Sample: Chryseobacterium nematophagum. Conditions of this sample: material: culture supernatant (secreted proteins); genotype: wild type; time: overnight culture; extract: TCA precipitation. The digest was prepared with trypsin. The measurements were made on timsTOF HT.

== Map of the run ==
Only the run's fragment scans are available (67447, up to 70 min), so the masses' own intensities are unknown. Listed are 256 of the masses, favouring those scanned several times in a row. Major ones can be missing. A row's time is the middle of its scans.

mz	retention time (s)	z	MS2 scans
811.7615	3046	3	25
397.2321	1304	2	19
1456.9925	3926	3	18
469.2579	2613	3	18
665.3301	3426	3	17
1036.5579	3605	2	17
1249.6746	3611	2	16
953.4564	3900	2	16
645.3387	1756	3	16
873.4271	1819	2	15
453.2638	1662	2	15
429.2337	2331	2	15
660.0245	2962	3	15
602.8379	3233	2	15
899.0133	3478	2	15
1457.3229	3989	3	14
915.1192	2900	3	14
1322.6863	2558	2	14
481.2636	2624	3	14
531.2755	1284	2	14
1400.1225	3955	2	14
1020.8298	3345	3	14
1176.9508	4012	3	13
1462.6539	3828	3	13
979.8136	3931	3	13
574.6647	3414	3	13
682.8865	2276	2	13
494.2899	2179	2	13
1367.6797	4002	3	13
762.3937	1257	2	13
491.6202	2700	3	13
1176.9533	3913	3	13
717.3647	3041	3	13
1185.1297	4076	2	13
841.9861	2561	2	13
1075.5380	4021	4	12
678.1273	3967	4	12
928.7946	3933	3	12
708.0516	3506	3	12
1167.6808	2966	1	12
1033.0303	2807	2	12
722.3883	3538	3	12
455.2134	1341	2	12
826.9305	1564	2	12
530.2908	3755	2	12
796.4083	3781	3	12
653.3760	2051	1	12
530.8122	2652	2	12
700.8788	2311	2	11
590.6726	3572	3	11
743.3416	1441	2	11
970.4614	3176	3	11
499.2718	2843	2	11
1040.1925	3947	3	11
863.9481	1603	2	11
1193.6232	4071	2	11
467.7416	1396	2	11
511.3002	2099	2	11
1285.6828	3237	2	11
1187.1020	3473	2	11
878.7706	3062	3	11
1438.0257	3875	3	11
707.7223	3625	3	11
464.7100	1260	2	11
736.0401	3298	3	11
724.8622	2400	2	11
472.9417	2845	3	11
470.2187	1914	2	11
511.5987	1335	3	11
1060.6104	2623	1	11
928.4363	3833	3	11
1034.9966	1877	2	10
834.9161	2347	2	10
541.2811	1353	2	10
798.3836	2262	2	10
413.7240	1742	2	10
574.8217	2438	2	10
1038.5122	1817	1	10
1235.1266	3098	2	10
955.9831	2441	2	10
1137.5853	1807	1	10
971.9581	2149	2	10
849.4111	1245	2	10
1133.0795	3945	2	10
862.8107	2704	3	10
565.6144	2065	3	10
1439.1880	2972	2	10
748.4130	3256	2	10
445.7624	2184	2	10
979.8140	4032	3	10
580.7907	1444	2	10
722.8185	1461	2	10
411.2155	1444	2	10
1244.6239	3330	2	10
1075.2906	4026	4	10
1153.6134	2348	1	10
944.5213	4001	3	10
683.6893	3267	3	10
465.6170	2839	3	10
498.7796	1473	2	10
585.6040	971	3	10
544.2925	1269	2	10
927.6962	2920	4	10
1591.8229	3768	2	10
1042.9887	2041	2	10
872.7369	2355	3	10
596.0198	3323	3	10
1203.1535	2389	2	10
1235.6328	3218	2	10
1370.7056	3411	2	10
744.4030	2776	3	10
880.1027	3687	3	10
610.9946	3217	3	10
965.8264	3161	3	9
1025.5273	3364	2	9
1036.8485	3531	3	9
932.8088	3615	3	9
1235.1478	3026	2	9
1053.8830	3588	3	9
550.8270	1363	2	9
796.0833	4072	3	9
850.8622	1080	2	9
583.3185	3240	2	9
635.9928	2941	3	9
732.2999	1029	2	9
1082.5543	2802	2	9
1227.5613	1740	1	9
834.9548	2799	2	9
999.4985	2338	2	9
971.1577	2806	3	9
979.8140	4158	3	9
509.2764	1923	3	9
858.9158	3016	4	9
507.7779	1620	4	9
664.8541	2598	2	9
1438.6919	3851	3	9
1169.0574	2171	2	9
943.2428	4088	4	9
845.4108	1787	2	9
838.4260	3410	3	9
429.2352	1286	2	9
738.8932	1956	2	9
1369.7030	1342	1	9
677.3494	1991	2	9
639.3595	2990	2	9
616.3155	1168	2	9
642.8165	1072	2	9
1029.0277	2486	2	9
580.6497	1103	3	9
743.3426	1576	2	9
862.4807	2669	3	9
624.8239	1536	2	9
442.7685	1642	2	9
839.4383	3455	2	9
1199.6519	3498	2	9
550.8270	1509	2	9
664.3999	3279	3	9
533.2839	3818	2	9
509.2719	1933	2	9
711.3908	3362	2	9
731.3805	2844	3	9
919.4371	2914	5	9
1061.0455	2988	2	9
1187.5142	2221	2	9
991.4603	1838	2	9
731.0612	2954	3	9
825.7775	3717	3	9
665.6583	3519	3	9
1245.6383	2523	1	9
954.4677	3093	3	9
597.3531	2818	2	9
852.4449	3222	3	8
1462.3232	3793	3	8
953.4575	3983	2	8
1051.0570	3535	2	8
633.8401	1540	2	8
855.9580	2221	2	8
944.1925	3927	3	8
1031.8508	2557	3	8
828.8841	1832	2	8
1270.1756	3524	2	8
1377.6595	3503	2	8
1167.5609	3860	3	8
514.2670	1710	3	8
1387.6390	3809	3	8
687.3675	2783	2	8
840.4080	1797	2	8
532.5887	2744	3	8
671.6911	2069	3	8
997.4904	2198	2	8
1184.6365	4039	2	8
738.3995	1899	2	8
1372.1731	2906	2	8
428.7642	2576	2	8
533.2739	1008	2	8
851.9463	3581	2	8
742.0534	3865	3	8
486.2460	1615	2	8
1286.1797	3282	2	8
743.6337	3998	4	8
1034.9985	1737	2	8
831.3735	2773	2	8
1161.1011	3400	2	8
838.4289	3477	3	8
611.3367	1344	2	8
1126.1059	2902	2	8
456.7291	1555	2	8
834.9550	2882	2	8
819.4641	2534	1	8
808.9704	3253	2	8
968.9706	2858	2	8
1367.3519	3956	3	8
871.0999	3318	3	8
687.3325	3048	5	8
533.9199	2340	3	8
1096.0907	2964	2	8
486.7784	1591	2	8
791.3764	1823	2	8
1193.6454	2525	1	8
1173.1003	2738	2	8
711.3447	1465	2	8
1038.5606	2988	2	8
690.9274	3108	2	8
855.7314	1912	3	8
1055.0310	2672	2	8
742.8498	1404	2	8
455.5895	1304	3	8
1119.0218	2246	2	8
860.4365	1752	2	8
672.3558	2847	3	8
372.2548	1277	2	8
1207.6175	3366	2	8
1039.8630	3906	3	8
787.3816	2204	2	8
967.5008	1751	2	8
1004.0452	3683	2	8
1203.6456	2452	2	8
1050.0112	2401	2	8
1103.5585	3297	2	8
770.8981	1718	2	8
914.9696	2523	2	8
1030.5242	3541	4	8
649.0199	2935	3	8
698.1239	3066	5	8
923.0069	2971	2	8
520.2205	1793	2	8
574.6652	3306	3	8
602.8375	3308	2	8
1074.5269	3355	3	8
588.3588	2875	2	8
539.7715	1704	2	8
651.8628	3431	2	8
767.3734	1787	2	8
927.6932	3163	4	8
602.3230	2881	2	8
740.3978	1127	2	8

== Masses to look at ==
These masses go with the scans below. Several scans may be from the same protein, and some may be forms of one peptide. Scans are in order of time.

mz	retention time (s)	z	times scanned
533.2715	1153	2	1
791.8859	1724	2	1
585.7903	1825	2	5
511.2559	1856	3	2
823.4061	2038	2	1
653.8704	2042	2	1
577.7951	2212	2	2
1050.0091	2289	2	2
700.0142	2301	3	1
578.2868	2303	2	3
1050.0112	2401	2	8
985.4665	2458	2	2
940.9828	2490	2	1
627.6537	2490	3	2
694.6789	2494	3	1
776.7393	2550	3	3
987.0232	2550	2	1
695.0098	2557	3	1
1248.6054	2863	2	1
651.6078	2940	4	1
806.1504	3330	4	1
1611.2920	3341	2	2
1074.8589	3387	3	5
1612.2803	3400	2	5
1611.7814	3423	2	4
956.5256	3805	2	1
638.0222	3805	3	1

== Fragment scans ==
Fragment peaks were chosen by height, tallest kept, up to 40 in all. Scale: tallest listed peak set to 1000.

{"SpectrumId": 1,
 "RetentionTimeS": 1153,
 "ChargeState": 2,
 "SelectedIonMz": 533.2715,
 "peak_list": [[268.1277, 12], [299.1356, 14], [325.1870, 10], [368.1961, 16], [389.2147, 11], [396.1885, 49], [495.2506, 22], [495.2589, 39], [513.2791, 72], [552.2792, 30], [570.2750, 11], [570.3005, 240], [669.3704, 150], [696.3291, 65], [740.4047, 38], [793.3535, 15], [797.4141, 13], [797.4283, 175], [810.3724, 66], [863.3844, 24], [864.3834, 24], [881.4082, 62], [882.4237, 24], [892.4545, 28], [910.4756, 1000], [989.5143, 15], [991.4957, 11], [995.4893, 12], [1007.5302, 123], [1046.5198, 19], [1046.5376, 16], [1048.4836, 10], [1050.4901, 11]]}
Labelled peaks:
y3: 389.2147
y6: 696.3291
y7: 810.3724
y8: 881.4082
y7-NH3: 793.3535
y8-H2O: 863.3844
y8-NH3: 864.3834
Peptide: ALANYGSNQK [0.90]

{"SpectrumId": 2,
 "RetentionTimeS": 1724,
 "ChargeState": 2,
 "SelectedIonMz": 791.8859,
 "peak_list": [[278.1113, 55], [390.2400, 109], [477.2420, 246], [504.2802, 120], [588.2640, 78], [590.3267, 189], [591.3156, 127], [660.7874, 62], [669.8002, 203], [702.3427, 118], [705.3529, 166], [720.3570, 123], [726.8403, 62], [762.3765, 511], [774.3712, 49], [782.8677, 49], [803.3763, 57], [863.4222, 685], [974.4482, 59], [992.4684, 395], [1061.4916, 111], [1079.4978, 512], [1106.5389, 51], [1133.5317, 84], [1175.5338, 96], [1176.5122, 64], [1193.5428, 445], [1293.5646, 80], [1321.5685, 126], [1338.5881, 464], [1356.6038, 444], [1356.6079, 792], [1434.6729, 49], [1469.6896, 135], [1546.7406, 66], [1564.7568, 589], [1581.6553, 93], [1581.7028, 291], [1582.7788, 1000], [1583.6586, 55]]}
Labelled peaks:
y4: 477.2420
y5: 590.3267
y6: 705.3529
y7: 762.3765
y8: 863.4222
y9: 992.4684
y10: 1079.4978
y11: 1193.5428
y12: 1356.6038
y13: 1469.6896
b3: 390.2400
b4: 504.2802
b5: 591.3156
b6: 720.3570
b10: 1106.5389
y9-H2O: 974.4482
y10-H2O: 1061.4916
y11-H2O: 1175.5338
y11-NH3: 1176.5122
y11-H2O++: 588.2640
y12-H2O: 1338.5881
y12-H2O++: 669.8002
y13-NH3++: 726.8403
b6-H2O: 702.3427
parent: 1582.7788
Peptide: IIYNSETGDISNTR [0.99]

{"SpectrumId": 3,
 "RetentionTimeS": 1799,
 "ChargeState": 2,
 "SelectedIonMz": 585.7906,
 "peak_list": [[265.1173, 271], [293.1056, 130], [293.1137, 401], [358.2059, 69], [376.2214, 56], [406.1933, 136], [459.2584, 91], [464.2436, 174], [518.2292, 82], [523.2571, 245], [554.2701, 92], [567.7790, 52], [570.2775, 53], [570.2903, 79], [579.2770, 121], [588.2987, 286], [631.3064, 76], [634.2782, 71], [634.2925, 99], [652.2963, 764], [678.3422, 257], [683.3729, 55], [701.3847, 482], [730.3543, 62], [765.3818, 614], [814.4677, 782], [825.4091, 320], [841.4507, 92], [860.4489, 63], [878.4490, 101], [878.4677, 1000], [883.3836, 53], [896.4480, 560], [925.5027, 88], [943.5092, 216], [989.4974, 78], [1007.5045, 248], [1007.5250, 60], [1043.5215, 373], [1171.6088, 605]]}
Labelled peaks:
y3: 376.2214
y4: 523.2571
y5: 652.2963
y6: 765.3818
y7: 878.4677
y8: 1007.5045
b2: 293.1137
b3: 406.1933
y3-H2O: 358.2059
y4-CH4SO: 459.2584
y5-CH4SO: 588.2987
y5-H2O: 634.2925
y6-CH4SO: 701.3847
y7-CH4SO: 814.4677
y7-H2O: 860.4489
y8-CH4SO: 943.5092
y8-H2O: 989.4974
a2: 265.1173
internal-LEM[Oxidation]Q: 518.2292
Peptide: YELLEM[Oxidation]QTK [0.99]

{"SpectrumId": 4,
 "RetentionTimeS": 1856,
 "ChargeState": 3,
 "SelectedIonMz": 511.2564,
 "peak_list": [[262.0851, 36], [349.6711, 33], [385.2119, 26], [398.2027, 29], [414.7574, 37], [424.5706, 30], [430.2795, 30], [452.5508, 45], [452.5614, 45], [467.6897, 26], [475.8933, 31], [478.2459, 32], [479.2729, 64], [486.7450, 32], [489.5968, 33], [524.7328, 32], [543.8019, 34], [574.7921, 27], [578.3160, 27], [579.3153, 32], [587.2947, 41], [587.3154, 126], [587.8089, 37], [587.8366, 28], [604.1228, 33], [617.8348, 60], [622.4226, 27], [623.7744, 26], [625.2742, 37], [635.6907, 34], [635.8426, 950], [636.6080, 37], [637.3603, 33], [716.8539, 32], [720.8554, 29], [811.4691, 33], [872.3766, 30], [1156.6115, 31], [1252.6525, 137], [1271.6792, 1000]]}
Labelled peaks:
y4: 430.2795
y7++: 414.7574
y8++: 479.2729
y9++: 543.8019
y10++: 587.3154
y11++: 635.8426
b2: 262.0851
y7-NH3: 811.4691
y10-NH3: 1156.6115
y10-H2O++: 578.3160
y11-H2O: 1252.6525
internal-Q[Deamidated]AAL: 385.2119
Peptide: TC[Carbamidomethyl]PSEELRQ[Deamidated]AALR [0.98]

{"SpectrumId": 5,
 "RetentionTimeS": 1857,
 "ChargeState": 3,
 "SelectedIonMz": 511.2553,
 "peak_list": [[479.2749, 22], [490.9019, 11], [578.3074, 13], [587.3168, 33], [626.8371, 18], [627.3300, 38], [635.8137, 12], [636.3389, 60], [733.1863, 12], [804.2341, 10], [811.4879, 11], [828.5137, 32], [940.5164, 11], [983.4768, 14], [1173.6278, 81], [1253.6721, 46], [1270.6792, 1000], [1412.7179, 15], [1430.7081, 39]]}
Labelled peaks:
y7: 828.5137
y8++: 479.2749
y10: 1173.6278
y10++: 587.3168
y11: 1270.6792
y12: 1430.7081
y7-NH3: 811.4879
y8-NH3: 940.5164
y10-H2O++: 578.3074
y11-H2O++: 626.8371
y11-NH3++: 627.3300
Peptide: TC[Carbamidomethyl]PSEELRQ[Deamidated]AALR [0.85]

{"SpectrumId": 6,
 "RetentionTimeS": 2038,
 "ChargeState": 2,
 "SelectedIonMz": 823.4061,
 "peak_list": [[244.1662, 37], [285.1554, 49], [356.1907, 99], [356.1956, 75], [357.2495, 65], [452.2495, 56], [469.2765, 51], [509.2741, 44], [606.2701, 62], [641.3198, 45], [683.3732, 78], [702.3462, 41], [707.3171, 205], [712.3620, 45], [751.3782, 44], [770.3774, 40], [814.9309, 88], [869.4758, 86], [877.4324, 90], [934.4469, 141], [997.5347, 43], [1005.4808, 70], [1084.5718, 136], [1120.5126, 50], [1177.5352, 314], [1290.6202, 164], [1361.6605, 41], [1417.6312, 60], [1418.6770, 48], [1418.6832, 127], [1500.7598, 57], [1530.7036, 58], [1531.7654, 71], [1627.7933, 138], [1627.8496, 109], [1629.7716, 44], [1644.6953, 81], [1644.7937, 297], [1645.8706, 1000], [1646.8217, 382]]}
Labelled peaks:
y5: 606.2701
y6: 707.3171
y8: 877.4324
y9: 934.4469
y10: 1005.4808
y11: 1120.5126
y12: 1177.5352
y13: 1290.6202
y14: 1361.6605
y15: 1418.6770
y16: 1531.7654
b3: 285.1554
b4: 356.1907
b5: 469.2765
b7: 641.3198
b8: 712.3620
b5-NH3: 452.2495
b6-NH3: 509.2741
b9-H2O: 751.3782
Peptide: NLGALGDAGGITTNDEK [0.99]
Likely also present: TMDSQSQSVYYLPK, 2+, precursor 823.89. Ions: y2 244.1662, y3 357.2495, y5 683.3732, y7 869.4758, y8 997.5347, y9 1084.5718

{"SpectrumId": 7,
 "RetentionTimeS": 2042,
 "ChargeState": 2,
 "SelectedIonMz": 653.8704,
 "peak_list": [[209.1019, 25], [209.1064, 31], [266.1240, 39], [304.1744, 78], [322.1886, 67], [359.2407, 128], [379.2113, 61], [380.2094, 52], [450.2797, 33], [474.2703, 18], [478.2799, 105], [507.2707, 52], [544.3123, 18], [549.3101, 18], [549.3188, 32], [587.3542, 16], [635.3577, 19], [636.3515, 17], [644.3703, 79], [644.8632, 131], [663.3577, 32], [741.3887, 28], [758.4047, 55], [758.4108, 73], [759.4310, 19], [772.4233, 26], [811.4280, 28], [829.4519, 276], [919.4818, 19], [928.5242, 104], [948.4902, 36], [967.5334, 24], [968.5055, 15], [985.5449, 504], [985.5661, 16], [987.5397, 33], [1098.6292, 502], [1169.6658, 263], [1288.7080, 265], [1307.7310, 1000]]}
Labelled peaks:
y3: 359.2407
y4: 474.2703
y5: 587.3542
y6: 644.3703
y7: 758.4108
y8: 829.4519
y9: 928.5242
y10: 985.5449
y11: 1098.6292
y12: 1169.6658
b2: 209.1019
b3: 322.1886
b4: 379.2113
b5: 478.2799
b6: 549.3101
b7: 663.3577
b10: 948.4902
y7-NH3: 741.3887
y10-H2O: 967.5334
y10-NH3: 968.5055
b3-H2O: 304.1744
a5: 450.2797
parent-H2O++: 644.8632
Peptide: HAIGVANGLDALR [0.99]

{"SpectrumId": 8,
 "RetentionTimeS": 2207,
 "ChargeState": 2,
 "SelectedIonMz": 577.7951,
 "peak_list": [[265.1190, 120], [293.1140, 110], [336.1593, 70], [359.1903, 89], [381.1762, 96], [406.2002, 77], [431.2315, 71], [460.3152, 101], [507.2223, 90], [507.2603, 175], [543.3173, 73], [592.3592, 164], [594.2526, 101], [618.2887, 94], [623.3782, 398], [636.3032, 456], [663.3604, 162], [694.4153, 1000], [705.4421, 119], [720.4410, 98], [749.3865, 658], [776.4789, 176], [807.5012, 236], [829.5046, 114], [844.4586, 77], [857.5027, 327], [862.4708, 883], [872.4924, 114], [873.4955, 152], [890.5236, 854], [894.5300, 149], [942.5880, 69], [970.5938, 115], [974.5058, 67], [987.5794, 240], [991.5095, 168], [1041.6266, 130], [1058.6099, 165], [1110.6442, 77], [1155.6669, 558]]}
Relative to scan 3, this peptide measures about 15.99 Da lighter. Recurring here: scan 3's b2 and b3. Moved by the same mass: scan 3's y4 to 507.2603, y5 to 636.3032, y6 to 749.3865, y7 to 862.4708, y8 to 991.5095.
Labelled peaks:
y4: 507.2603
y5: 636.3032
y6: 749.3865
y7: 862.4708
y8: 991.5095
b2: 293.1140
b3: 406.2002
y3-NH3: 359.1903
y5-H2O: 618.2887
y7-H2O: 844.4586
a2: 265.1190
Peptide: YELLEMQTK [0.99]
Likely also present: VKVQHIANPPADGSSIAYTLVK, 4+, precursor 577.83. Ions: y4 460.3152, b5 592.3592, y5 623.3782, y6 694.4153, b6 705.4421, b7 776.4789, y7 807.5012, b8 890.5236, y8 894.5300, b9 987.5794, b11 1155.6669

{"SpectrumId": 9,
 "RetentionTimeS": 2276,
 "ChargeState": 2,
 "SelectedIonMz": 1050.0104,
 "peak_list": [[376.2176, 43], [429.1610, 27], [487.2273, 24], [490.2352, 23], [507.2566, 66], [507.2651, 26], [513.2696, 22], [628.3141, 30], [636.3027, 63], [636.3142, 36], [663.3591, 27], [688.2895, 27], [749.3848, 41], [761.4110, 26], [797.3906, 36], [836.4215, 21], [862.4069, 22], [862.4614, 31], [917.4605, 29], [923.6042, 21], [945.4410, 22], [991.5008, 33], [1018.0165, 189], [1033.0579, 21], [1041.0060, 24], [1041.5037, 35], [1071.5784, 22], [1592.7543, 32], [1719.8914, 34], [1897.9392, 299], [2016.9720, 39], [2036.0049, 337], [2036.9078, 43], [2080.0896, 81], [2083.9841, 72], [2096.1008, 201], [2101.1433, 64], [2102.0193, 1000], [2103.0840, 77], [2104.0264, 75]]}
Compared with scan 8, the neutral mass is about 944.43 Da heavier. The peaks in common include that scan's y4, y5, y6, y7 and y8.
Labelled peaks:
y3: 376.2176
y4: 507.2566
y5: 636.3027
y6: 749.3848
y7: 862.4614
y8: 991.5008
y13++: 836.4215
y15: 1897.9392
b6: 688.2895
b8: 945.4410
b13: 1592.7543
b14++: 862.4069
y4-NH3: 490.2352
parent-H2O++: 1041.0060
parent-NH3++: 1041.5037
Peptide: SNPELM[Oxidation]Q[Deamidated]KYELLEMQTK [0.90]

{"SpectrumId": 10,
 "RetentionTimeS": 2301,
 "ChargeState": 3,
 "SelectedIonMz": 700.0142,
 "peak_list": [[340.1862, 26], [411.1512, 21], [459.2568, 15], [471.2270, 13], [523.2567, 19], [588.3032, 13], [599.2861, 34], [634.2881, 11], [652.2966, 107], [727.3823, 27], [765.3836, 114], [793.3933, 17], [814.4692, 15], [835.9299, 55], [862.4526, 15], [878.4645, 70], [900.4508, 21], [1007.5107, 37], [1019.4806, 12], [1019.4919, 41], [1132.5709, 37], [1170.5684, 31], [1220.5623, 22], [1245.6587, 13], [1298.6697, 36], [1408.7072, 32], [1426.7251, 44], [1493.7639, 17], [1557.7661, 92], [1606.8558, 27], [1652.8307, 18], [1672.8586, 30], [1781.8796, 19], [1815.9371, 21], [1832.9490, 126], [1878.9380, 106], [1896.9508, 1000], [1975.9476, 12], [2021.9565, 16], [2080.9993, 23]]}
Compared with scan 3, this peptide measures about 927.45 Da heavier. Shared peaks include scan 3's y4, y5, y6, y7 and y8. Shifted by that mass: scan 3's b2 to 1220.5623 (b10 here).
Labelled peaks:
y4: 523.2567
y5: 652.2966
y6: 765.3836
y7: 878.4645
y8: 1007.5107
y9: 1170.5684
y10: 1298.6697
y11: 1426.7251
y12: 1557.7661
y13++: 835.9299
y14++: 900.4508
y15: 1896.9508
b10: 1220.5623
y4-CH4SO: 459.2568
y5-CH4SO: 588.3032
y5-H2O: 634.2881
y7-CH4SO: 814.4692
y11-H2O: 1408.7072
y12-CH4SO: 1493.7639
y13-CH4SO: 1606.8558
y13-H2O: 1652.8307
y14-H2O: 1781.8796
y15-CH4SO: 1832.9490
y15-H2O: 1878.9380
b4-NH3: 411.1512
internal-PEL: 340.1862
internal-PELM: 471.2270
internal-PELMQ: 599.2861
internal-PELMQK: 727.3823
Peptide: SNPELMQKYELLEM[Oxidation]QTK [0.99]

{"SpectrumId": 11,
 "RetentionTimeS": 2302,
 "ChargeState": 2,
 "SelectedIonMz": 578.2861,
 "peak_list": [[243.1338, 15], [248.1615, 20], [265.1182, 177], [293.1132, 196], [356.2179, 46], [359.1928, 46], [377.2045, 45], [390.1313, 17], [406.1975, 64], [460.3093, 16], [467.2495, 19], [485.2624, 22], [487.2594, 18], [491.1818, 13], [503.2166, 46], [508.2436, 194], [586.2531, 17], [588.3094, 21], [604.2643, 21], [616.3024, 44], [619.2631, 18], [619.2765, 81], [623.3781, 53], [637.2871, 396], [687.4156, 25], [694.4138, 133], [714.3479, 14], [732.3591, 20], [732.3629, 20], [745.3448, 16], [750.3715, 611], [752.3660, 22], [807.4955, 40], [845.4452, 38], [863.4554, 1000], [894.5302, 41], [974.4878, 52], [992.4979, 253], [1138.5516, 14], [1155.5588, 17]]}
Compared with scan 8, the neutral mass is about 0.98 Da heavier. Shared peaks include that scan's b2 and b3. Shifted by that mass: that scan's y4 to 508.2436, y5 to 637.2871, y6 to 750.3715, y7 to 863.4554, y8 to 992.4979.
Labelled peaks:
y2: 248.1615
y3: 377.2045
y4: 508.2436
y5: 637.2871
y6: 750.3715
y7: 863.4554
y8: 992.4979
b2: 293.1132
b3: 406.1975
y3-H2O: 359.1928
y5-H2O: 619.2765
y6-H2O: 732.3591
y7-H2O: 845.4452
y8-H2O: 974.4878
a2: 265.1182
parent: 1155.5588
internal-EL: 243.1338
internal-ELL: 356.2179
internal-EMQ[Deamidated]: 390.1313
internal-ELLE: 485.2624
internal-LLEM: 487.2594
internal-EMQ[Deamidated]T: 491.1818
internal-LEMQ[Deamidated]: 503.2166
Peptide: YELLEMQ[Deamidated]TK [0.99]

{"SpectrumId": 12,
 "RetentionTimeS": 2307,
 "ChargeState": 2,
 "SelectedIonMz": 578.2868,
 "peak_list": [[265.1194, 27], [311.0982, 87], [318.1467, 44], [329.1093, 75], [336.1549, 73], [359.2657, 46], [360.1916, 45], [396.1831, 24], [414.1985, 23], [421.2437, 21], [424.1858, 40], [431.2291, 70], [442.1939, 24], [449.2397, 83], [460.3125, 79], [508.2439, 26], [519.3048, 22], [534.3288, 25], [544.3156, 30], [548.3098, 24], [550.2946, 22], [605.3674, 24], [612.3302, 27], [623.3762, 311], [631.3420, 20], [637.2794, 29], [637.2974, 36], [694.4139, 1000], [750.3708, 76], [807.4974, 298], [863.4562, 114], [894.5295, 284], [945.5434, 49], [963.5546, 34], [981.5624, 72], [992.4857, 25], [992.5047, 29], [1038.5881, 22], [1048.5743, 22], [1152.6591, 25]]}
The same precursor as scan 11 and at about the same time. Shared peaks include that scan's y4, y6, y7 and y8.
Labelled peaks:
y4: 508.2439
y6: 750.3708
y7: 863.4562
y8: 992.5047
a2: 265.1194
Peptide: YELLEMQ[Deamidated]TK [0.80]

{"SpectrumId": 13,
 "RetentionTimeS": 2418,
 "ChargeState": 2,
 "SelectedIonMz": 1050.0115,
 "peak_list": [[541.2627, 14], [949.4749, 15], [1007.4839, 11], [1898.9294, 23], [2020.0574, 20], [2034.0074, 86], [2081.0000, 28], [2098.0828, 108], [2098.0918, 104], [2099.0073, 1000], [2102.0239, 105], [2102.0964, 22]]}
Labelled peaks:
y15++: 949.4749
b5: 541.2627
parent: 2099.0073
Peptide: SNPELMQ[Deamidated]KYELLEM[Oxidation]QTK [0.20] / SNPELMQKYELLEM[Oxidation]Q[Deamidated]TK [0.15] / SNPELM[Oxidation]QKYELLEMQ[Deamidated]TK [0.15] / SNPELMQKYELLEM[Oxidation]QTK at M+1 [0.05]

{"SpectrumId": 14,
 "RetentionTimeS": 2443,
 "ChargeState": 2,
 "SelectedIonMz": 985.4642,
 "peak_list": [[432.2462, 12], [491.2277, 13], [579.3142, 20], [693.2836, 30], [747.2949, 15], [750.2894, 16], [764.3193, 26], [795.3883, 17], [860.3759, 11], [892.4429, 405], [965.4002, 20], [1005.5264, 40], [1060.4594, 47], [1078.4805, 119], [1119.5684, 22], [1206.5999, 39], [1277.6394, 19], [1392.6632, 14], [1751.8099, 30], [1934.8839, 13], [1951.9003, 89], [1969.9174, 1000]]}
Labelled peaks:
y4: 432.2462
y5: 579.3142
y7: 795.3883
y8: 892.4429
y9: 1005.5264
y10: 1119.5684
y11: 1206.5999
y12: 1277.6394
y13: 1392.6632
y17: 1751.8099
b5: 491.2277
b7: 693.2836
b8: 764.3193
b10: 965.4002
b11: 1078.4805
b8-NH3: 747.2949
parent: 1969.9174
Peptide: FAGTNSDASNIPSEFDAVK [0.99]

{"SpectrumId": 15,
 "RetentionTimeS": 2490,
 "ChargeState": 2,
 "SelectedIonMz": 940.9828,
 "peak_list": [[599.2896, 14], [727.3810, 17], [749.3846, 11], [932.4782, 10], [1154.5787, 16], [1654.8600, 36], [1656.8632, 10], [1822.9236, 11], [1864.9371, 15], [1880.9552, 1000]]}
Labelled peaks:
y6: 749.3846
y9: 1154.5787
y13: 1654.8600
b5: 599.2896
b6: 727.3810
parent-NH3++: 932.4782
parent: 1880.9552
Peptide: PELMQKYELLEMQTK [0.90]

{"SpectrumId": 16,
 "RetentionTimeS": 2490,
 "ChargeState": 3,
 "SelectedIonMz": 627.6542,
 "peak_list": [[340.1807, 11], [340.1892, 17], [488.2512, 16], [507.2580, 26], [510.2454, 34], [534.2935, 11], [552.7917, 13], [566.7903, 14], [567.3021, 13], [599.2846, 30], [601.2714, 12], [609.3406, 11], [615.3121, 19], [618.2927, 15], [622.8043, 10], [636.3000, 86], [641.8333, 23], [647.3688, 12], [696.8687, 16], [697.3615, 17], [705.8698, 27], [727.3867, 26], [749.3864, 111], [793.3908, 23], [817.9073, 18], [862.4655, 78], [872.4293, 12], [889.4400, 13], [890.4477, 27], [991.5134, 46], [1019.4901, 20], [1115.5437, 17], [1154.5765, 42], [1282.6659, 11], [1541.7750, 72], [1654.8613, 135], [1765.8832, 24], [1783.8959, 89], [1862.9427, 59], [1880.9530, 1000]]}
The same neutral mass as scan 15, in a different charge state and at about the same time. The peaks in common include scan 15's b5, b6, y6, y9 and y13.
Labelled peaks:
y4: 507.2580
y5: 636.3000
y6: 749.3864
y7: 862.4655
y8: 991.5134
y9: 1154.5765
y10: 1282.6659
y10++: 641.8333
y11++: 705.8698
y12: 1541.7750
y13: 1654.8613
y14: 1783.8959
b3: 340.1892
b5: 599.2846
b6: 727.3867
b7: 890.4477
b8: 1019.4901
b8++: 510.2454
b9++: 566.7903
y5-H2O: 618.2927
y11-H2O++: 696.8687
y11-NH3++: 697.3615
y14-H2O: 1765.8832
b7-H2O: 872.4293
b9-NH3: 1115.5437
parent: 1880.9530
internal-KYEL: 534.2935
Peptide: PELMQKYELLEMQTK [0.99]

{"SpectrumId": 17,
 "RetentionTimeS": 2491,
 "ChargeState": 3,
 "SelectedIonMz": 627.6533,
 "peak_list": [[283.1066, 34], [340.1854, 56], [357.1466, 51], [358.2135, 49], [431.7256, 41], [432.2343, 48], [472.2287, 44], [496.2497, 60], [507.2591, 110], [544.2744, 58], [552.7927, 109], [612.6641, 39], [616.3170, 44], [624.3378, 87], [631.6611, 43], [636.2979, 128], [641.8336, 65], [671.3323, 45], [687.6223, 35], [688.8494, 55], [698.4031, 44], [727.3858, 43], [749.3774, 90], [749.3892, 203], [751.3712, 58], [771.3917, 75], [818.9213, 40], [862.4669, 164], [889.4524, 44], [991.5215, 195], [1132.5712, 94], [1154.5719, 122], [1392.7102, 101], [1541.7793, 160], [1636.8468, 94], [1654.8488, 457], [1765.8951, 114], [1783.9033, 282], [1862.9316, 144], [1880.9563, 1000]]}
Same precursor as scan 16 and at about the same time. Shared peaks include that scan's y6, y7, y8, y9, y10++, y12, y13 and y14.
Labelled peaks:
y4: 507.2591
y5: 636.2979
y6: 749.3892
y7: 862.4669
y8: 991.5215
y9: 1154.5719
y10++: 641.8336
y12: 1541.7793
y12++: 771.3917
y13: 1654.8488
y14: 1783.9033
b3: 340.1854
b6: 727.3858
b9: 1132.5712
y3-H2O: 358.2135
y11-H2O: 1392.7102
y13-H2O: 1636.8468
y13-H2O++: 818.9213
y14-H2O: 1765.8951
parent: 1880.9563
Peptide: PELMQKYELLEMQTK [0.99]

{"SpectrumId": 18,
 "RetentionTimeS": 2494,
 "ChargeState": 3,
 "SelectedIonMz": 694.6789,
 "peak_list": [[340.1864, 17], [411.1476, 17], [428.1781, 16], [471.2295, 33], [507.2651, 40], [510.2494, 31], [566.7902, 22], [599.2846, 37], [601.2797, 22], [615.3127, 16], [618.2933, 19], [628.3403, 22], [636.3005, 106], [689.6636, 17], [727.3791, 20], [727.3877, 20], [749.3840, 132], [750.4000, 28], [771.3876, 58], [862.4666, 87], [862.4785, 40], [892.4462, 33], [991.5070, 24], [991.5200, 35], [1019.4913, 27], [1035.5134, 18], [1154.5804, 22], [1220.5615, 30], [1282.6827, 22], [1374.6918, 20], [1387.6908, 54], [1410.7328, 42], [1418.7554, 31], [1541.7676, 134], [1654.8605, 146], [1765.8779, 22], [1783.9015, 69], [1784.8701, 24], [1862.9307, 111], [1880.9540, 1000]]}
Compared with scan 10, the neutral mass is about 16.01 Da lighter. Recurring here: that scan's b10. Moved by the same mass: that scan's y5 to 636.3005, y6 to 749.3840, y7 to 862.4666, y8 to 991.5070, y9 to 1154.5804.
Labelled peaks:
y4: 507.2651
y5: 636.3005
y6: 749.3840
y7: 862.4666
y8: 991.5070
y9: 1154.5804
y10: 1282.6827
y11: 1410.7328
y12: 1541.7676
y12++: 771.3876
y13: 1654.8605
y14: 1783.9015
y14++: 892.4462
y15: 1880.9540
b4: 428.1781
b10: 1220.5615
y5-H2O: 618.2933
y14-H2O: 1765.8779
y15-H2O: 1862.9307
b4-NH3: 411.1476
internal-PEL: 340.1864
internal-PELM: 471.2295
internal-PELMQ: 599.2846
internal-PELMQK: 727.3791
Peptide: SNPELMQKYELLEMQTK [0.99]

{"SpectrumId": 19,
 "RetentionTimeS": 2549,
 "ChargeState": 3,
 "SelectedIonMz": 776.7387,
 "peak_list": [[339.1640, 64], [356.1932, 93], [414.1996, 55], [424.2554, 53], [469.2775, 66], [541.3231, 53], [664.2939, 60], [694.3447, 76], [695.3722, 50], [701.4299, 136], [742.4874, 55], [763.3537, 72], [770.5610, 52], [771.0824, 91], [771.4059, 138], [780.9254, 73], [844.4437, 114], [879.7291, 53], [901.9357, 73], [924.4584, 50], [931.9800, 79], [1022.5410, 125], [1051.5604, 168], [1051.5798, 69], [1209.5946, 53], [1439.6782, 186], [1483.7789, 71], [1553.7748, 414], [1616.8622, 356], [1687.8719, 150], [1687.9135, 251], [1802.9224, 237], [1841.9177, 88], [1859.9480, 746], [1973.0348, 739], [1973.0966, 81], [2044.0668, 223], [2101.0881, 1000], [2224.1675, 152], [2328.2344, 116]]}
Compared with scan 6, this peptide measures about 682.40 Da heavier. The peaks in common include scan 6's b4 and b5. Moved by the same mass: that scan's y9 to 1616.8622 (y15 here), y10 to 1687.9135 (y16 here), y11 to 1802.9224 (y17 here), y12 to 1859.9480 (y18 here), y13 to 1973.0348 (y19 here).
Labelled peaks:
y6: 701.4299
y12++: 695.3722
y15: 1616.8622
y16: 1687.9135
y17: 1802.9224
y18: 1859.9480
y19: 1973.0348
y20: 2044.0668
y20++: 1022.5410
y21: 2101.0881
b4: 356.1932
b5: 469.2775
b4-NH3: 339.1640
Peptide: NLGALGDAGGITTNDEKLAQTIR [0.90]

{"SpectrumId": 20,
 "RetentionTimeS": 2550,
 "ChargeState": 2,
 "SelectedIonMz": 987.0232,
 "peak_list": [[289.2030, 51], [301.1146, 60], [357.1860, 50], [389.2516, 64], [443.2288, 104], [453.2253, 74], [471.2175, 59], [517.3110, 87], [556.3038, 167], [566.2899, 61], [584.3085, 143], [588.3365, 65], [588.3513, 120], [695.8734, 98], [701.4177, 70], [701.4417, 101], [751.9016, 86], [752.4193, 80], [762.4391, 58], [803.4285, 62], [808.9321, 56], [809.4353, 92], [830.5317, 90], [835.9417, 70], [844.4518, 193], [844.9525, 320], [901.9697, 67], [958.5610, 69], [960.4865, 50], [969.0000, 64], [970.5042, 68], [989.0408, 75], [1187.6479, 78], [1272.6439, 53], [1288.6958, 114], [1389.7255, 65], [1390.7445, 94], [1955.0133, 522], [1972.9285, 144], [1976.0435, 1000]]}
Labelled peaks:
y3: 389.2516
y4: 517.3110
y5: 588.3513
y6: 701.4417
y8: 958.5610
y10: 1187.6479
y11: 1288.6958
y12: 1389.7255
y13++: 751.9016
y15++: 808.9321
y16++: 844.4518
y17++: 901.9697
b6: 471.2175
b7: 584.3085
y16-NH3++: 835.9417
b7-H2O: 566.2899
a6: 443.2288
internal-GDAG: 301.1146
y15++ 13C: 809.4353
y16++ 13C: 844.9525
Peptide: LGDAGGITTNDEKLAQTIR [0.99]

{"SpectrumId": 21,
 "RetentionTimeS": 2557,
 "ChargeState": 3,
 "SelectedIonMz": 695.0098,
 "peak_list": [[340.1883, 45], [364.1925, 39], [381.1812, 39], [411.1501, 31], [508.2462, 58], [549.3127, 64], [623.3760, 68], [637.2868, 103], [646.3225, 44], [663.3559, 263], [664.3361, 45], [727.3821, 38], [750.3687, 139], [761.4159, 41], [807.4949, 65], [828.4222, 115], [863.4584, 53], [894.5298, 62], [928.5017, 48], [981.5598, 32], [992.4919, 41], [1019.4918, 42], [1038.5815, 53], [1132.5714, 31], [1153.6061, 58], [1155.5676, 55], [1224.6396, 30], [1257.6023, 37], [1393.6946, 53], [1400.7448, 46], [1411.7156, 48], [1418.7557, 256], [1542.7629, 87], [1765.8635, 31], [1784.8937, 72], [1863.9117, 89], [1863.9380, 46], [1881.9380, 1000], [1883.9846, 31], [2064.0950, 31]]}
Against scan 18, the neutral mass is about 0.99 Da heavier. Moved by the same mass: scan 18's y4 to 508.2462, y5 to 637.2868, y6 to 750.3687, y7 to 863.4584, y8 to 992.4919.
Labelled peaks:
y4: 508.2462
y5: 637.2868
y6: 750.3687
y7: 863.4584
y8: 992.4919
y9: 1155.5676
y11: 1411.7156
y12: 1542.7629
y13++: 828.4222
y14: 1784.8937
y15: 1881.9380
y11-H2O: 1393.6946
y15-H2O: 1863.9117
b4-NH3: 411.1501
internal-PEL: 340.1883
internal-PELMQK: 727.3821
Peptide: SNPELMQKYELLEMQ[Deamidated]TK [0.95]

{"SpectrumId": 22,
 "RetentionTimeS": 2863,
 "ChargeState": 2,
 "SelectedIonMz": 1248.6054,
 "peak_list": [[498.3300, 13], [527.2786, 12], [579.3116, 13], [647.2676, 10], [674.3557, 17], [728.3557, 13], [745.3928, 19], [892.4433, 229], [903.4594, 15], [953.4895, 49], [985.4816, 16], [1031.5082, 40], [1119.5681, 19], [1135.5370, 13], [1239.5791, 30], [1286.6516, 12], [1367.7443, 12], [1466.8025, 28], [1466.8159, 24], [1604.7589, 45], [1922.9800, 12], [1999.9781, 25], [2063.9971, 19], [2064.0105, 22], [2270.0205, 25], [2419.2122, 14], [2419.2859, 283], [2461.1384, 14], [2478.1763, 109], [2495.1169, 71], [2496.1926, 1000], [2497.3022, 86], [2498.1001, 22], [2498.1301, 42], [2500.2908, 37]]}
Relative to scan 14, the neutral mass is about 526.28 Da heavier. Recurring here: that scan's y5, y8 and y10. Shifted by that mass: that scan's b11 to 1604.7589 (b16 here).
Labelled peaks:
y5: 579.3116
y8: 892.4433
y10: 1119.5681
y22: 2270.0205
b5: 527.2786
b6: 674.3557
b7: 745.3928
b9: 903.4594
b16: 1604.7589
b7-NH3: 728.3557
parent-H2O++: 1239.5791
parent: 2496.1926
Peptide: ILNADFAGTNSDASNIPSEFDAVK [0.90]

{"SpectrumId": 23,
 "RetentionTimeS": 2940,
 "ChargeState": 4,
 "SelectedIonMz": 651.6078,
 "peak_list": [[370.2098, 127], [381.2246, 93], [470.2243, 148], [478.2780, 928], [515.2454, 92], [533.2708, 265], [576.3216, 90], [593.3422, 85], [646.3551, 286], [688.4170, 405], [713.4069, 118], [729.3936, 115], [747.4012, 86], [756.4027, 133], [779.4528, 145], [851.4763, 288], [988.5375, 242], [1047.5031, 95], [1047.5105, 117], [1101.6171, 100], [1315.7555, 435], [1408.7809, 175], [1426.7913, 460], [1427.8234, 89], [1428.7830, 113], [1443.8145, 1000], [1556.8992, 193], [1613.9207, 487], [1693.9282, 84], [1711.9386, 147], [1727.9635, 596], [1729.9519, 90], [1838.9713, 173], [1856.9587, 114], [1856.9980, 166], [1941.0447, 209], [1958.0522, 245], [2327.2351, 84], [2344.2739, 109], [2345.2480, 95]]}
Labelled peaks:
y3: 381.2246
y4: 478.2780
y6: 688.4170
y7: 851.4763
y8: 988.5375
y9: 1101.6171
y11: 1315.7555
y12: 1443.8145
y13: 1556.8992
y14: 1613.9207
y15: 1727.9635
y16: 1856.9980
y17: 1958.0522
b3: 370.2098
b4: 533.2708
b5: 646.3551
b6: 747.4012
b9: 1047.5105
y12-NH3: 1426.7913
y12-H2O++: 713.4069
y20-NH3: 2345.2480
b6-H2O: 729.3936
Peptide: LQQYLTENGIQTLIHYPIPPHK [0.99]

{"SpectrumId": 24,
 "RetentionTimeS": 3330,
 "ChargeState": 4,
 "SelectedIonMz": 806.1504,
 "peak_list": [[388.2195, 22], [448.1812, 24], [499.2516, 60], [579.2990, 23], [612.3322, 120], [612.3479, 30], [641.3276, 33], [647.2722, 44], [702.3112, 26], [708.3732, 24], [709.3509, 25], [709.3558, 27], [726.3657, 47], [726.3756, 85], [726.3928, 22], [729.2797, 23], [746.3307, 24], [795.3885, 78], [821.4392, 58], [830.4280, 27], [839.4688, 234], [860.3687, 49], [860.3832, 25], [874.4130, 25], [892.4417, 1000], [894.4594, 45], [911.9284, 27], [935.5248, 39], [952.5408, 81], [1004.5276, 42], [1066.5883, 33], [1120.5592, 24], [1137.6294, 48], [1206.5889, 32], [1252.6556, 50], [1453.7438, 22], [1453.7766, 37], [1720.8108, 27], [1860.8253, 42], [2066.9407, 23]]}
Compared with scan 14, the neutral mass is about 1251.66 Da heavier. The peaks in common include scan 14's y7, y8 and y11.
Labelled peaks:
y7: 795.3885
y8: 892.4417
y11: 1206.5889
y18++: 911.9284
b4: 499.2516
b5: 612.3322
b6: 726.3756
b7: 839.4688
b8: 952.5408
b9: 1066.5883
b10: 1137.6294
b11: 1252.6556
y20-H2O: 2066.9407
b6-H2O: 708.3732
b6-NH3: 709.3509
b8-NH3: 935.5248
b13-NH3: 1453.7438
internal-NADF: 448.1812
internal-PSEFDA: 647.2722
Peptide: IEQQINILNADFAGTNSDASNIPSEFDAVK [0.90]

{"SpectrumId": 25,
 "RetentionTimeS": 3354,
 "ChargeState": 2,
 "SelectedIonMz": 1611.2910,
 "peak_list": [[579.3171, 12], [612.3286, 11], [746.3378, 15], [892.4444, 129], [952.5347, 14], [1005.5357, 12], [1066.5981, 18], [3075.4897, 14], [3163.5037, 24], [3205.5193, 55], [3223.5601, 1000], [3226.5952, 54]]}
Same neutral mass as scan 24, in a different charge state and at about the same time. The peaks in common include that scan's b5, b8, b9 and y8.
Labelled peaks:
y5: 579.3171
y8: 892.4444
y9: 1005.5357
b5: 612.3286
b8: 952.5347
b9: 1066.5981
b29: 3075.4897
Peptide: IEQQINILNADFAGTNSDASNIPSEFDAVK [0.60]

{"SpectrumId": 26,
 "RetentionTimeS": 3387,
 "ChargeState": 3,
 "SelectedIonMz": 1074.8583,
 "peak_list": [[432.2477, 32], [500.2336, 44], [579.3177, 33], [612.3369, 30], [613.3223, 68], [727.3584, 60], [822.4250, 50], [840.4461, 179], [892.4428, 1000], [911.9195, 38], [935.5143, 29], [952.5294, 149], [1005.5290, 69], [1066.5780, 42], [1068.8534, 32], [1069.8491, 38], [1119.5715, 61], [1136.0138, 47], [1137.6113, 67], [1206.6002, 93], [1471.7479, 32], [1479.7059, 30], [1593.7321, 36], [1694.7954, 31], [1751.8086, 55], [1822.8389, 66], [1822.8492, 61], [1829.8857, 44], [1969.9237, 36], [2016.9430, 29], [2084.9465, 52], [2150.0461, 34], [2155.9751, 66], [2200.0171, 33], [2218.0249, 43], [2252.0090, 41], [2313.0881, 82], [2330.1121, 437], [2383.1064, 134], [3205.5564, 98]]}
Labelled peaks:
y4: 432.2477
y5: 579.3177
y8: 892.4428
y9: 1005.5290
y10: 1119.5715
y11: 1206.6002
y14: 1479.7059
y15: 1593.7321
y16: 1694.7954
y17: 1751.8086
y18: 1822.8492
y18++: 911.9195
y19: 1969.9237
y20: 2084.9465
y21: 2155.9751
y23: 2383.1064
b4: 500.2336
b5: 613.3223
b6: 727.3584
b7: 840.4461
b13: 1471.7479
b19: 2016.9430
b21: 2218.0249
y22-H2O: 2252.0090
b7-H2O: 822.4250
b8-H2O: 935.5143
b21-H2O: 2200.0171
b22-H2O: 2313.0881
parent-H2O+++: 1068.8534
Peptide: IEQ[Deamidated]QINILNADFAGTNSDASNIPSEFDAVK [0.50] / IEQQ[Deamidated]INILNADFAGTNSDASNIPSEFDAVK [0.45]

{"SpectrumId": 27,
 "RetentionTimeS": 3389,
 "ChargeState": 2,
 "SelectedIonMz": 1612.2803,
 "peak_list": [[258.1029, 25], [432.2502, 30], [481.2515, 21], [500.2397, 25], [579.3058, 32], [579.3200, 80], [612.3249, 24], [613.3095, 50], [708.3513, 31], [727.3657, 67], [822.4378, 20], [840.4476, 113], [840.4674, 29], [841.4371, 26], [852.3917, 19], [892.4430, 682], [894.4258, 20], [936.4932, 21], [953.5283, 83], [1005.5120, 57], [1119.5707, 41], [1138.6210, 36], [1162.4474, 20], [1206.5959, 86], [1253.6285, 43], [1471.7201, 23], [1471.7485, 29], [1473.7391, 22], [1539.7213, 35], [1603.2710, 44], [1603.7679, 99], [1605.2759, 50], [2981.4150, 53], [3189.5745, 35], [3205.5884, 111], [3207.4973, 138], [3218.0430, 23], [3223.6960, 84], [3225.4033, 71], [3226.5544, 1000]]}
Labelled peaks:
y4: 432.2502
y5: 579.3200
y6: 708.3513
y8: 892.4430
y9: 1005.5120
y10: 1119.5707
y11: 1206.5959
b4: 500.2397
b5: 613.3095
b6: 727.3657
b7: 840.4476
b8: 953.5283
b10: 1138.6210
b11: 1253.6285
b13: 1471.7485
b7-H2O: 822.4378
b8-NH3: 936.4932
parent-NH3++: 1603.2710
parent-NH3++ 13C: 1603.7679
Peptide: IEQQ[Deamidated]INILNADFAGTNSDASNIPSEFDAVK at M+1 [0.45] / IEQ[Deamidated]QINILNADFAGTN[Deamidated]SDASNIPSEFDAVK [0.20] / IEQQ[Deamidated]INILNADFAGTN[Deamidated]SDASNIPSEFDAVK [0.20]

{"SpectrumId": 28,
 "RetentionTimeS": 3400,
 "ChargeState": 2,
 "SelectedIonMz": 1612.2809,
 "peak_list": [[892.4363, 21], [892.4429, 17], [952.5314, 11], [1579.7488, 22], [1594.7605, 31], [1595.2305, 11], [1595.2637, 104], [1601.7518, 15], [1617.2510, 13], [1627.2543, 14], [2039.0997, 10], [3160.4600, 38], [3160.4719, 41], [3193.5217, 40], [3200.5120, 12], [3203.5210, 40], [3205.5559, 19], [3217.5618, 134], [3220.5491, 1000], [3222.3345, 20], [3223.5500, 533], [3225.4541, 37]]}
Labelled peaks:
y8: 892.4429
b8: 952.5314
Peptide: IEQQINILNADFAGTN[Deamidated]SDASNIPSEFDAVK at M+1 [0.50]

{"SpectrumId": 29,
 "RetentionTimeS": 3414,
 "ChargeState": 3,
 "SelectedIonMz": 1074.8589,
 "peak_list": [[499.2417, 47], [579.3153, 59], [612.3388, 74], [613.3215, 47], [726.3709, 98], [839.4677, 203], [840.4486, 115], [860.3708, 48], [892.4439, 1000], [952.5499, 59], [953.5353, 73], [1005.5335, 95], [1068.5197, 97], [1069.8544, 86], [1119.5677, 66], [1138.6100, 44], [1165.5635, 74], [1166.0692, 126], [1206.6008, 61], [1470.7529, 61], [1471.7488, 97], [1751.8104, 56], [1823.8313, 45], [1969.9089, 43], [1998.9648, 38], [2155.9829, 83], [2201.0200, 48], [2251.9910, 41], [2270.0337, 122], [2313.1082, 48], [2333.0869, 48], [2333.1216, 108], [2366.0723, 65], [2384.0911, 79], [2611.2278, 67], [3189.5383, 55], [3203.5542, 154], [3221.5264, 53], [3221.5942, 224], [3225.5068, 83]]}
Against scan 24, the neutral mass is about 0.98 Da heavier. Recurring here: scan 24's b5, b6, b7, b8, y8 and y11. Shifted by that mass: scan 24's b10 to 1138.6100.
Labelled peaks:
y5: 579.3153
y8: 892.4439
y9: 1005.5335
y10: 1119.5677
y11: 1206.6008
y17: 1751.8104
y19: 1969.9089
y21: 2155.9829
y23: 2384.0911
y25: 2611.2278
b5: 612.3388
b6: 726.3709
b7: 839.4677
b8: 952.5499
b10: 1138.6100
b13: 1471.7488
y23-H2O: 2366.0723
b19-H2O: 1998.9648
b21-NH3: 2201.0200
b22-H2O: 2313.1082
Peptide: IEQQINILN[Deamidated]ADFAGTNSDASNIPSEFDAVK [0.55] / IEQ[Deamidated]QINILNADFAGTNSDASNIPSEFDAVK [0.05] / IEQQIN[Deamidated]ILNADFAGTNSDASNIPSEFDAVK [0.05] / IEQQ[Deamidated]INILNADFAGTNSDASNIPSEFDAVK [0.05]

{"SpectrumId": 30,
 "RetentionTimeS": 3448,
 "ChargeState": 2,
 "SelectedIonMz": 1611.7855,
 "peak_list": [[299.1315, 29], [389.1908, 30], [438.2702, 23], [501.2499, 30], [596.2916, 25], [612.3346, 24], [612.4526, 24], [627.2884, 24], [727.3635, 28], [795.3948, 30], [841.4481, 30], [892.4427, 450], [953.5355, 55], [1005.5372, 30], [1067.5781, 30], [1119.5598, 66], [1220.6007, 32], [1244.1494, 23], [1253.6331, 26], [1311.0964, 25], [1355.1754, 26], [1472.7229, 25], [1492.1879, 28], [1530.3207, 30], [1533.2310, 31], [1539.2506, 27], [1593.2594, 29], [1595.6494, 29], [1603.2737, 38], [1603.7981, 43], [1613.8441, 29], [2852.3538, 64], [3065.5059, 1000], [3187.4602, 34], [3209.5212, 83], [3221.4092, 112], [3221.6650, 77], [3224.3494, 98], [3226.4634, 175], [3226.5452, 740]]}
Against scan 24, this peptide measures about 0.98 Da heavier. Shared peaks include that scan's b5, y7 and y8. Shifted by that mass: that scan's b6 to 727.3635, b8 to 953.5355, b9 to 1067.5781, b11 to 1253.6331.
Labelled peaks:
y7: 795.3948
y8: 892.4427
y9: 1005.5372
y10: 1119.5598
y27: 2852.3538
b5: 612.3346
b6: 727.3635
b8: 953.5355
b9: 1067.5781
b11: 1253.6331
parent-NH3++: 1603.2737
Peptide: IEQQIN[Deamidated]ILNADFAGTNSDASNIPSEFDAVK [0.70] / IEQQ[Deamidated]INILNADFAGTNSDASNIPSEFDAVK [0.15]

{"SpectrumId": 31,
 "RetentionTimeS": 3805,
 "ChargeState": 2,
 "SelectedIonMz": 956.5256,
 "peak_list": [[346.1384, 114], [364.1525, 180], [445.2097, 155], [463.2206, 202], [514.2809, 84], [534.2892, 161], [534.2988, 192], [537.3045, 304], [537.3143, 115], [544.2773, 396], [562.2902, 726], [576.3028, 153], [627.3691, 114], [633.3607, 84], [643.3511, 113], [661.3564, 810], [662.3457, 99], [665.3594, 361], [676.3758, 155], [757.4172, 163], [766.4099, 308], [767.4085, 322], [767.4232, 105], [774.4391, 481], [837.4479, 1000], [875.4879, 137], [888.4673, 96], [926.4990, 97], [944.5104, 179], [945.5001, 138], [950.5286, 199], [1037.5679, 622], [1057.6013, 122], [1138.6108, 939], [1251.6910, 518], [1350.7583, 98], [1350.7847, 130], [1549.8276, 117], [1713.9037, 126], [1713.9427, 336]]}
Labelled peaks:
y4: 537.3045
y5: 665.3594
y6: 766.4099
y7: 837.4479
y8: 950.5286
y9: 1037.5679
y10: 1138.6108
y11: 1251.6910
y12: 1350.7583
y15: 1713.9037
b5: 562.2902
b6: 661.3564
b7: 774.4391
b8: 875.4879
y14-NH3: 1549.8276
b5-H2O: 544.2773
b6-H2O: 643.3511
b9-H2O: 944.5104
b10-H2O: 1057.6013
a5: 534.2892
a6: 633.3607
internal-FSE-H2O: 346.1384
internal-FSE: 364.1525
internal-VFSE: 463.2206
Peptide: VVFSEVLTSLATQYNLK [0.99]

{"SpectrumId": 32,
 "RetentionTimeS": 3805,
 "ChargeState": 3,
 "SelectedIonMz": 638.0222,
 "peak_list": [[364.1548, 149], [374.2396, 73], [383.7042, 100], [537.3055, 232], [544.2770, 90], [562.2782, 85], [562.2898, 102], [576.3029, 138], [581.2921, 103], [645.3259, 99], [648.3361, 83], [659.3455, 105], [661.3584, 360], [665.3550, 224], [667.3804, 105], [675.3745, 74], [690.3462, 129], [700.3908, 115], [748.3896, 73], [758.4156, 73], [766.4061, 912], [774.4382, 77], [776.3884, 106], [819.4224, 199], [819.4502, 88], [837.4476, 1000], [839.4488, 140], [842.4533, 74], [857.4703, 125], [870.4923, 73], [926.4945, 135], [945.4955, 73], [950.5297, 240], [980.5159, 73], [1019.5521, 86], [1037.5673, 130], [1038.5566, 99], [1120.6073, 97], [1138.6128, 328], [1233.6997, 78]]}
The same neutral mass as scan 31, at another charge and at about the same time. Recurring here: scan 31's b7, y4, y5, y6, y7, y8, y9 and y10.
Labelled peaks:
y3: 374.2396
y4: 537.3055
y5: 665.3550
y6: 766.4061
y6++: 383.7042
y7: 837.4476
y8: 950.5297
y9: 1037.5673
y10: 1138.6128
y15++: 857.4703
b5: 562.2898
b6: 661.3584
b7: 774.4382
y5-NH3: 648.3361
y6-H2O: 748.3896
y7-H2O: 819.4224
y9-H2O: 1019.5521
y10-H2O: 1120.6073
y11-H2O: 1233.6997
y12-NH3++: 667.3804
b5-H2O: 544.2770
Peptide: VVFSEVLTSLATQYNLK [0.99]

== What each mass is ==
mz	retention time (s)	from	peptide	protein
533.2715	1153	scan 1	ALANYGSNQK	DegT/DnrJ/EryC1/StrS family aminotransferase (A0A3M7LEC1)
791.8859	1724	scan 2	IIYNSETGDISNTR	Zinc metalloprotease (A0A3M7LD45)
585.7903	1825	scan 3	YELLEM[Oxidation]QTK	Zinc metalloprotease (A0A3M7LD45)
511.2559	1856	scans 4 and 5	TC[Carbamidomethyl]PSEELRQ[Deamidated]AALR	Zinc metalloprotease (A0A3M7LD45)
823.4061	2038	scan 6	NLGALGDAGGITTNDEK	DegT/DnrJ/EryC1/StrS family aminotransferase (A0A3M7LEC1)
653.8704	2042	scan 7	HAIGVANGLDALR	DegT/DnrJ/EryC1/StrS family aminotransferase (A0A3M7LEC1)
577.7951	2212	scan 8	YELLEMQTK	Zinc metalloprotease (A0A3M7LD45)
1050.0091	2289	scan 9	SNPELM[Oxidation]Q[Deamidated]KYELLEMQTK	Zinc metalloprotease (A0A3M7LD45)
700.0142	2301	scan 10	SNPELMQKYELLEM[Oxidation]QTK	Zinc metalloprotease (A0A3M7LD45)
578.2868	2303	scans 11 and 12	YELLEMQ[Deamidated]TK	Zinc metalloprotease (A0A3M7LD45)
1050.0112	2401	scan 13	SNPELMQ[Deamidated]KYELLEM[Oxidation]QTK (only a guess)	Zinc metalloprotease (A0A3M7LD45), if the peptide is right
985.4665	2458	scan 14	FAGTNSDASNIPSEFDAVK	Zinc metalloprotease (A0A3M7LD45)
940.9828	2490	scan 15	PELMQKYELLEMQTK	Zinc metalloprotease (A0A3M7LD45)
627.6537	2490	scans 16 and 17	PELMQKYELLEMQTK	Zinc metalloprotease (A0A3M7LD45)
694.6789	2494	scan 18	SNPELMQKYELLEMQTK	Zinc metalloprotease (A0A3M7LD45)
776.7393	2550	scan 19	NLGALGDAGGITTNDEKLAQTIR	DegT/DnrJ/EryC1/StrS family aminotransferase (A0A3M7LEC1)
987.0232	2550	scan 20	LGDAGGITTNDEKLAQTIR	DegT/DnrJ/EryC1/StrS family aminotransferase (A0A3M7LEC1)
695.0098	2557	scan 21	SNPELMQKYELLEMQ[Deamidated]TK	Zinc metalloprotease (A0A3M7LD45)
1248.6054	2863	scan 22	ILNADFAGTNSDASNIPSEFDAVK	Zinc metalloprotease (A0A3M7LD45)
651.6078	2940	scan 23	LQQYLTENGIQTLIHYPIPPHK	DegT/DnrJ/EryC1/StrS family aminotransferase (A0A3M7LEC1)
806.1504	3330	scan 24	IEQQINILNADFAGTNSDASNIPSEFDAVK	Zinc metalloprotease (A0A3M7LD45)
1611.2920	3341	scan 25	IEQQINILNADFAGTNSDASNIPSEFDAVK (uncertain)	Zinc metalloprotease (A0A3M7LD45), if the peptide is right
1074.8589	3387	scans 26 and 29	IEQQINILN[Deamidated]ADFAGTNSDASNIPSEFDAVK (uncertain)	Zinc metalloprotease (A0A3M7LD45), if the peptide is right
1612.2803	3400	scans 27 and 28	IEQQINILNADFAGTN[Deamidated]SDASNIPSEFDAVK at M+1 (only a guess)	Zinc metalloprotease (A0A3M7LD45), if the peptide is right
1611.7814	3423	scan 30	IEQQIN[Deamidated]ILNADFAGTNSDASNIPSEFDAVK (site uncertain)	Zinc metalloprotease (A0A3M7LD45)
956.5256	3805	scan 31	VVFSEVLTSLATQYNLK	DegT/DnrJ/EryC1/StrS family aminotransferase (A0A3M7LEC1)
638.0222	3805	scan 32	VVFSEVLTSLATQYNLK	DegT/DnrJ/EryC1/StrS family aminotransferase (A0A3M7LEC1)

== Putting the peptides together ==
- Scans 1, 6, 7, 19, 20, 23, 31 and 32: 7 peptides of DegT/DnrJ/EryC1/StrS family aminotransferase (D1632_03530, A0A3M7LEC1). These scans cover residues 52-64, 140-156, 190-222 and 299-320 of its 367 residues.
- Scans 2, 3, 4, 5, 8, 9, 10, 11, 14, 15, 16, 17, 18, 21, 22, 24, 26, 27 and 30: 8 peptides of Zinc metalloprotease (D1632_04510, A0A3M7LD45). These scans cover residues 43-72 and 97-140 of its 330 residues. Scans 12, 13, 25, 28 and 29 may belong here too.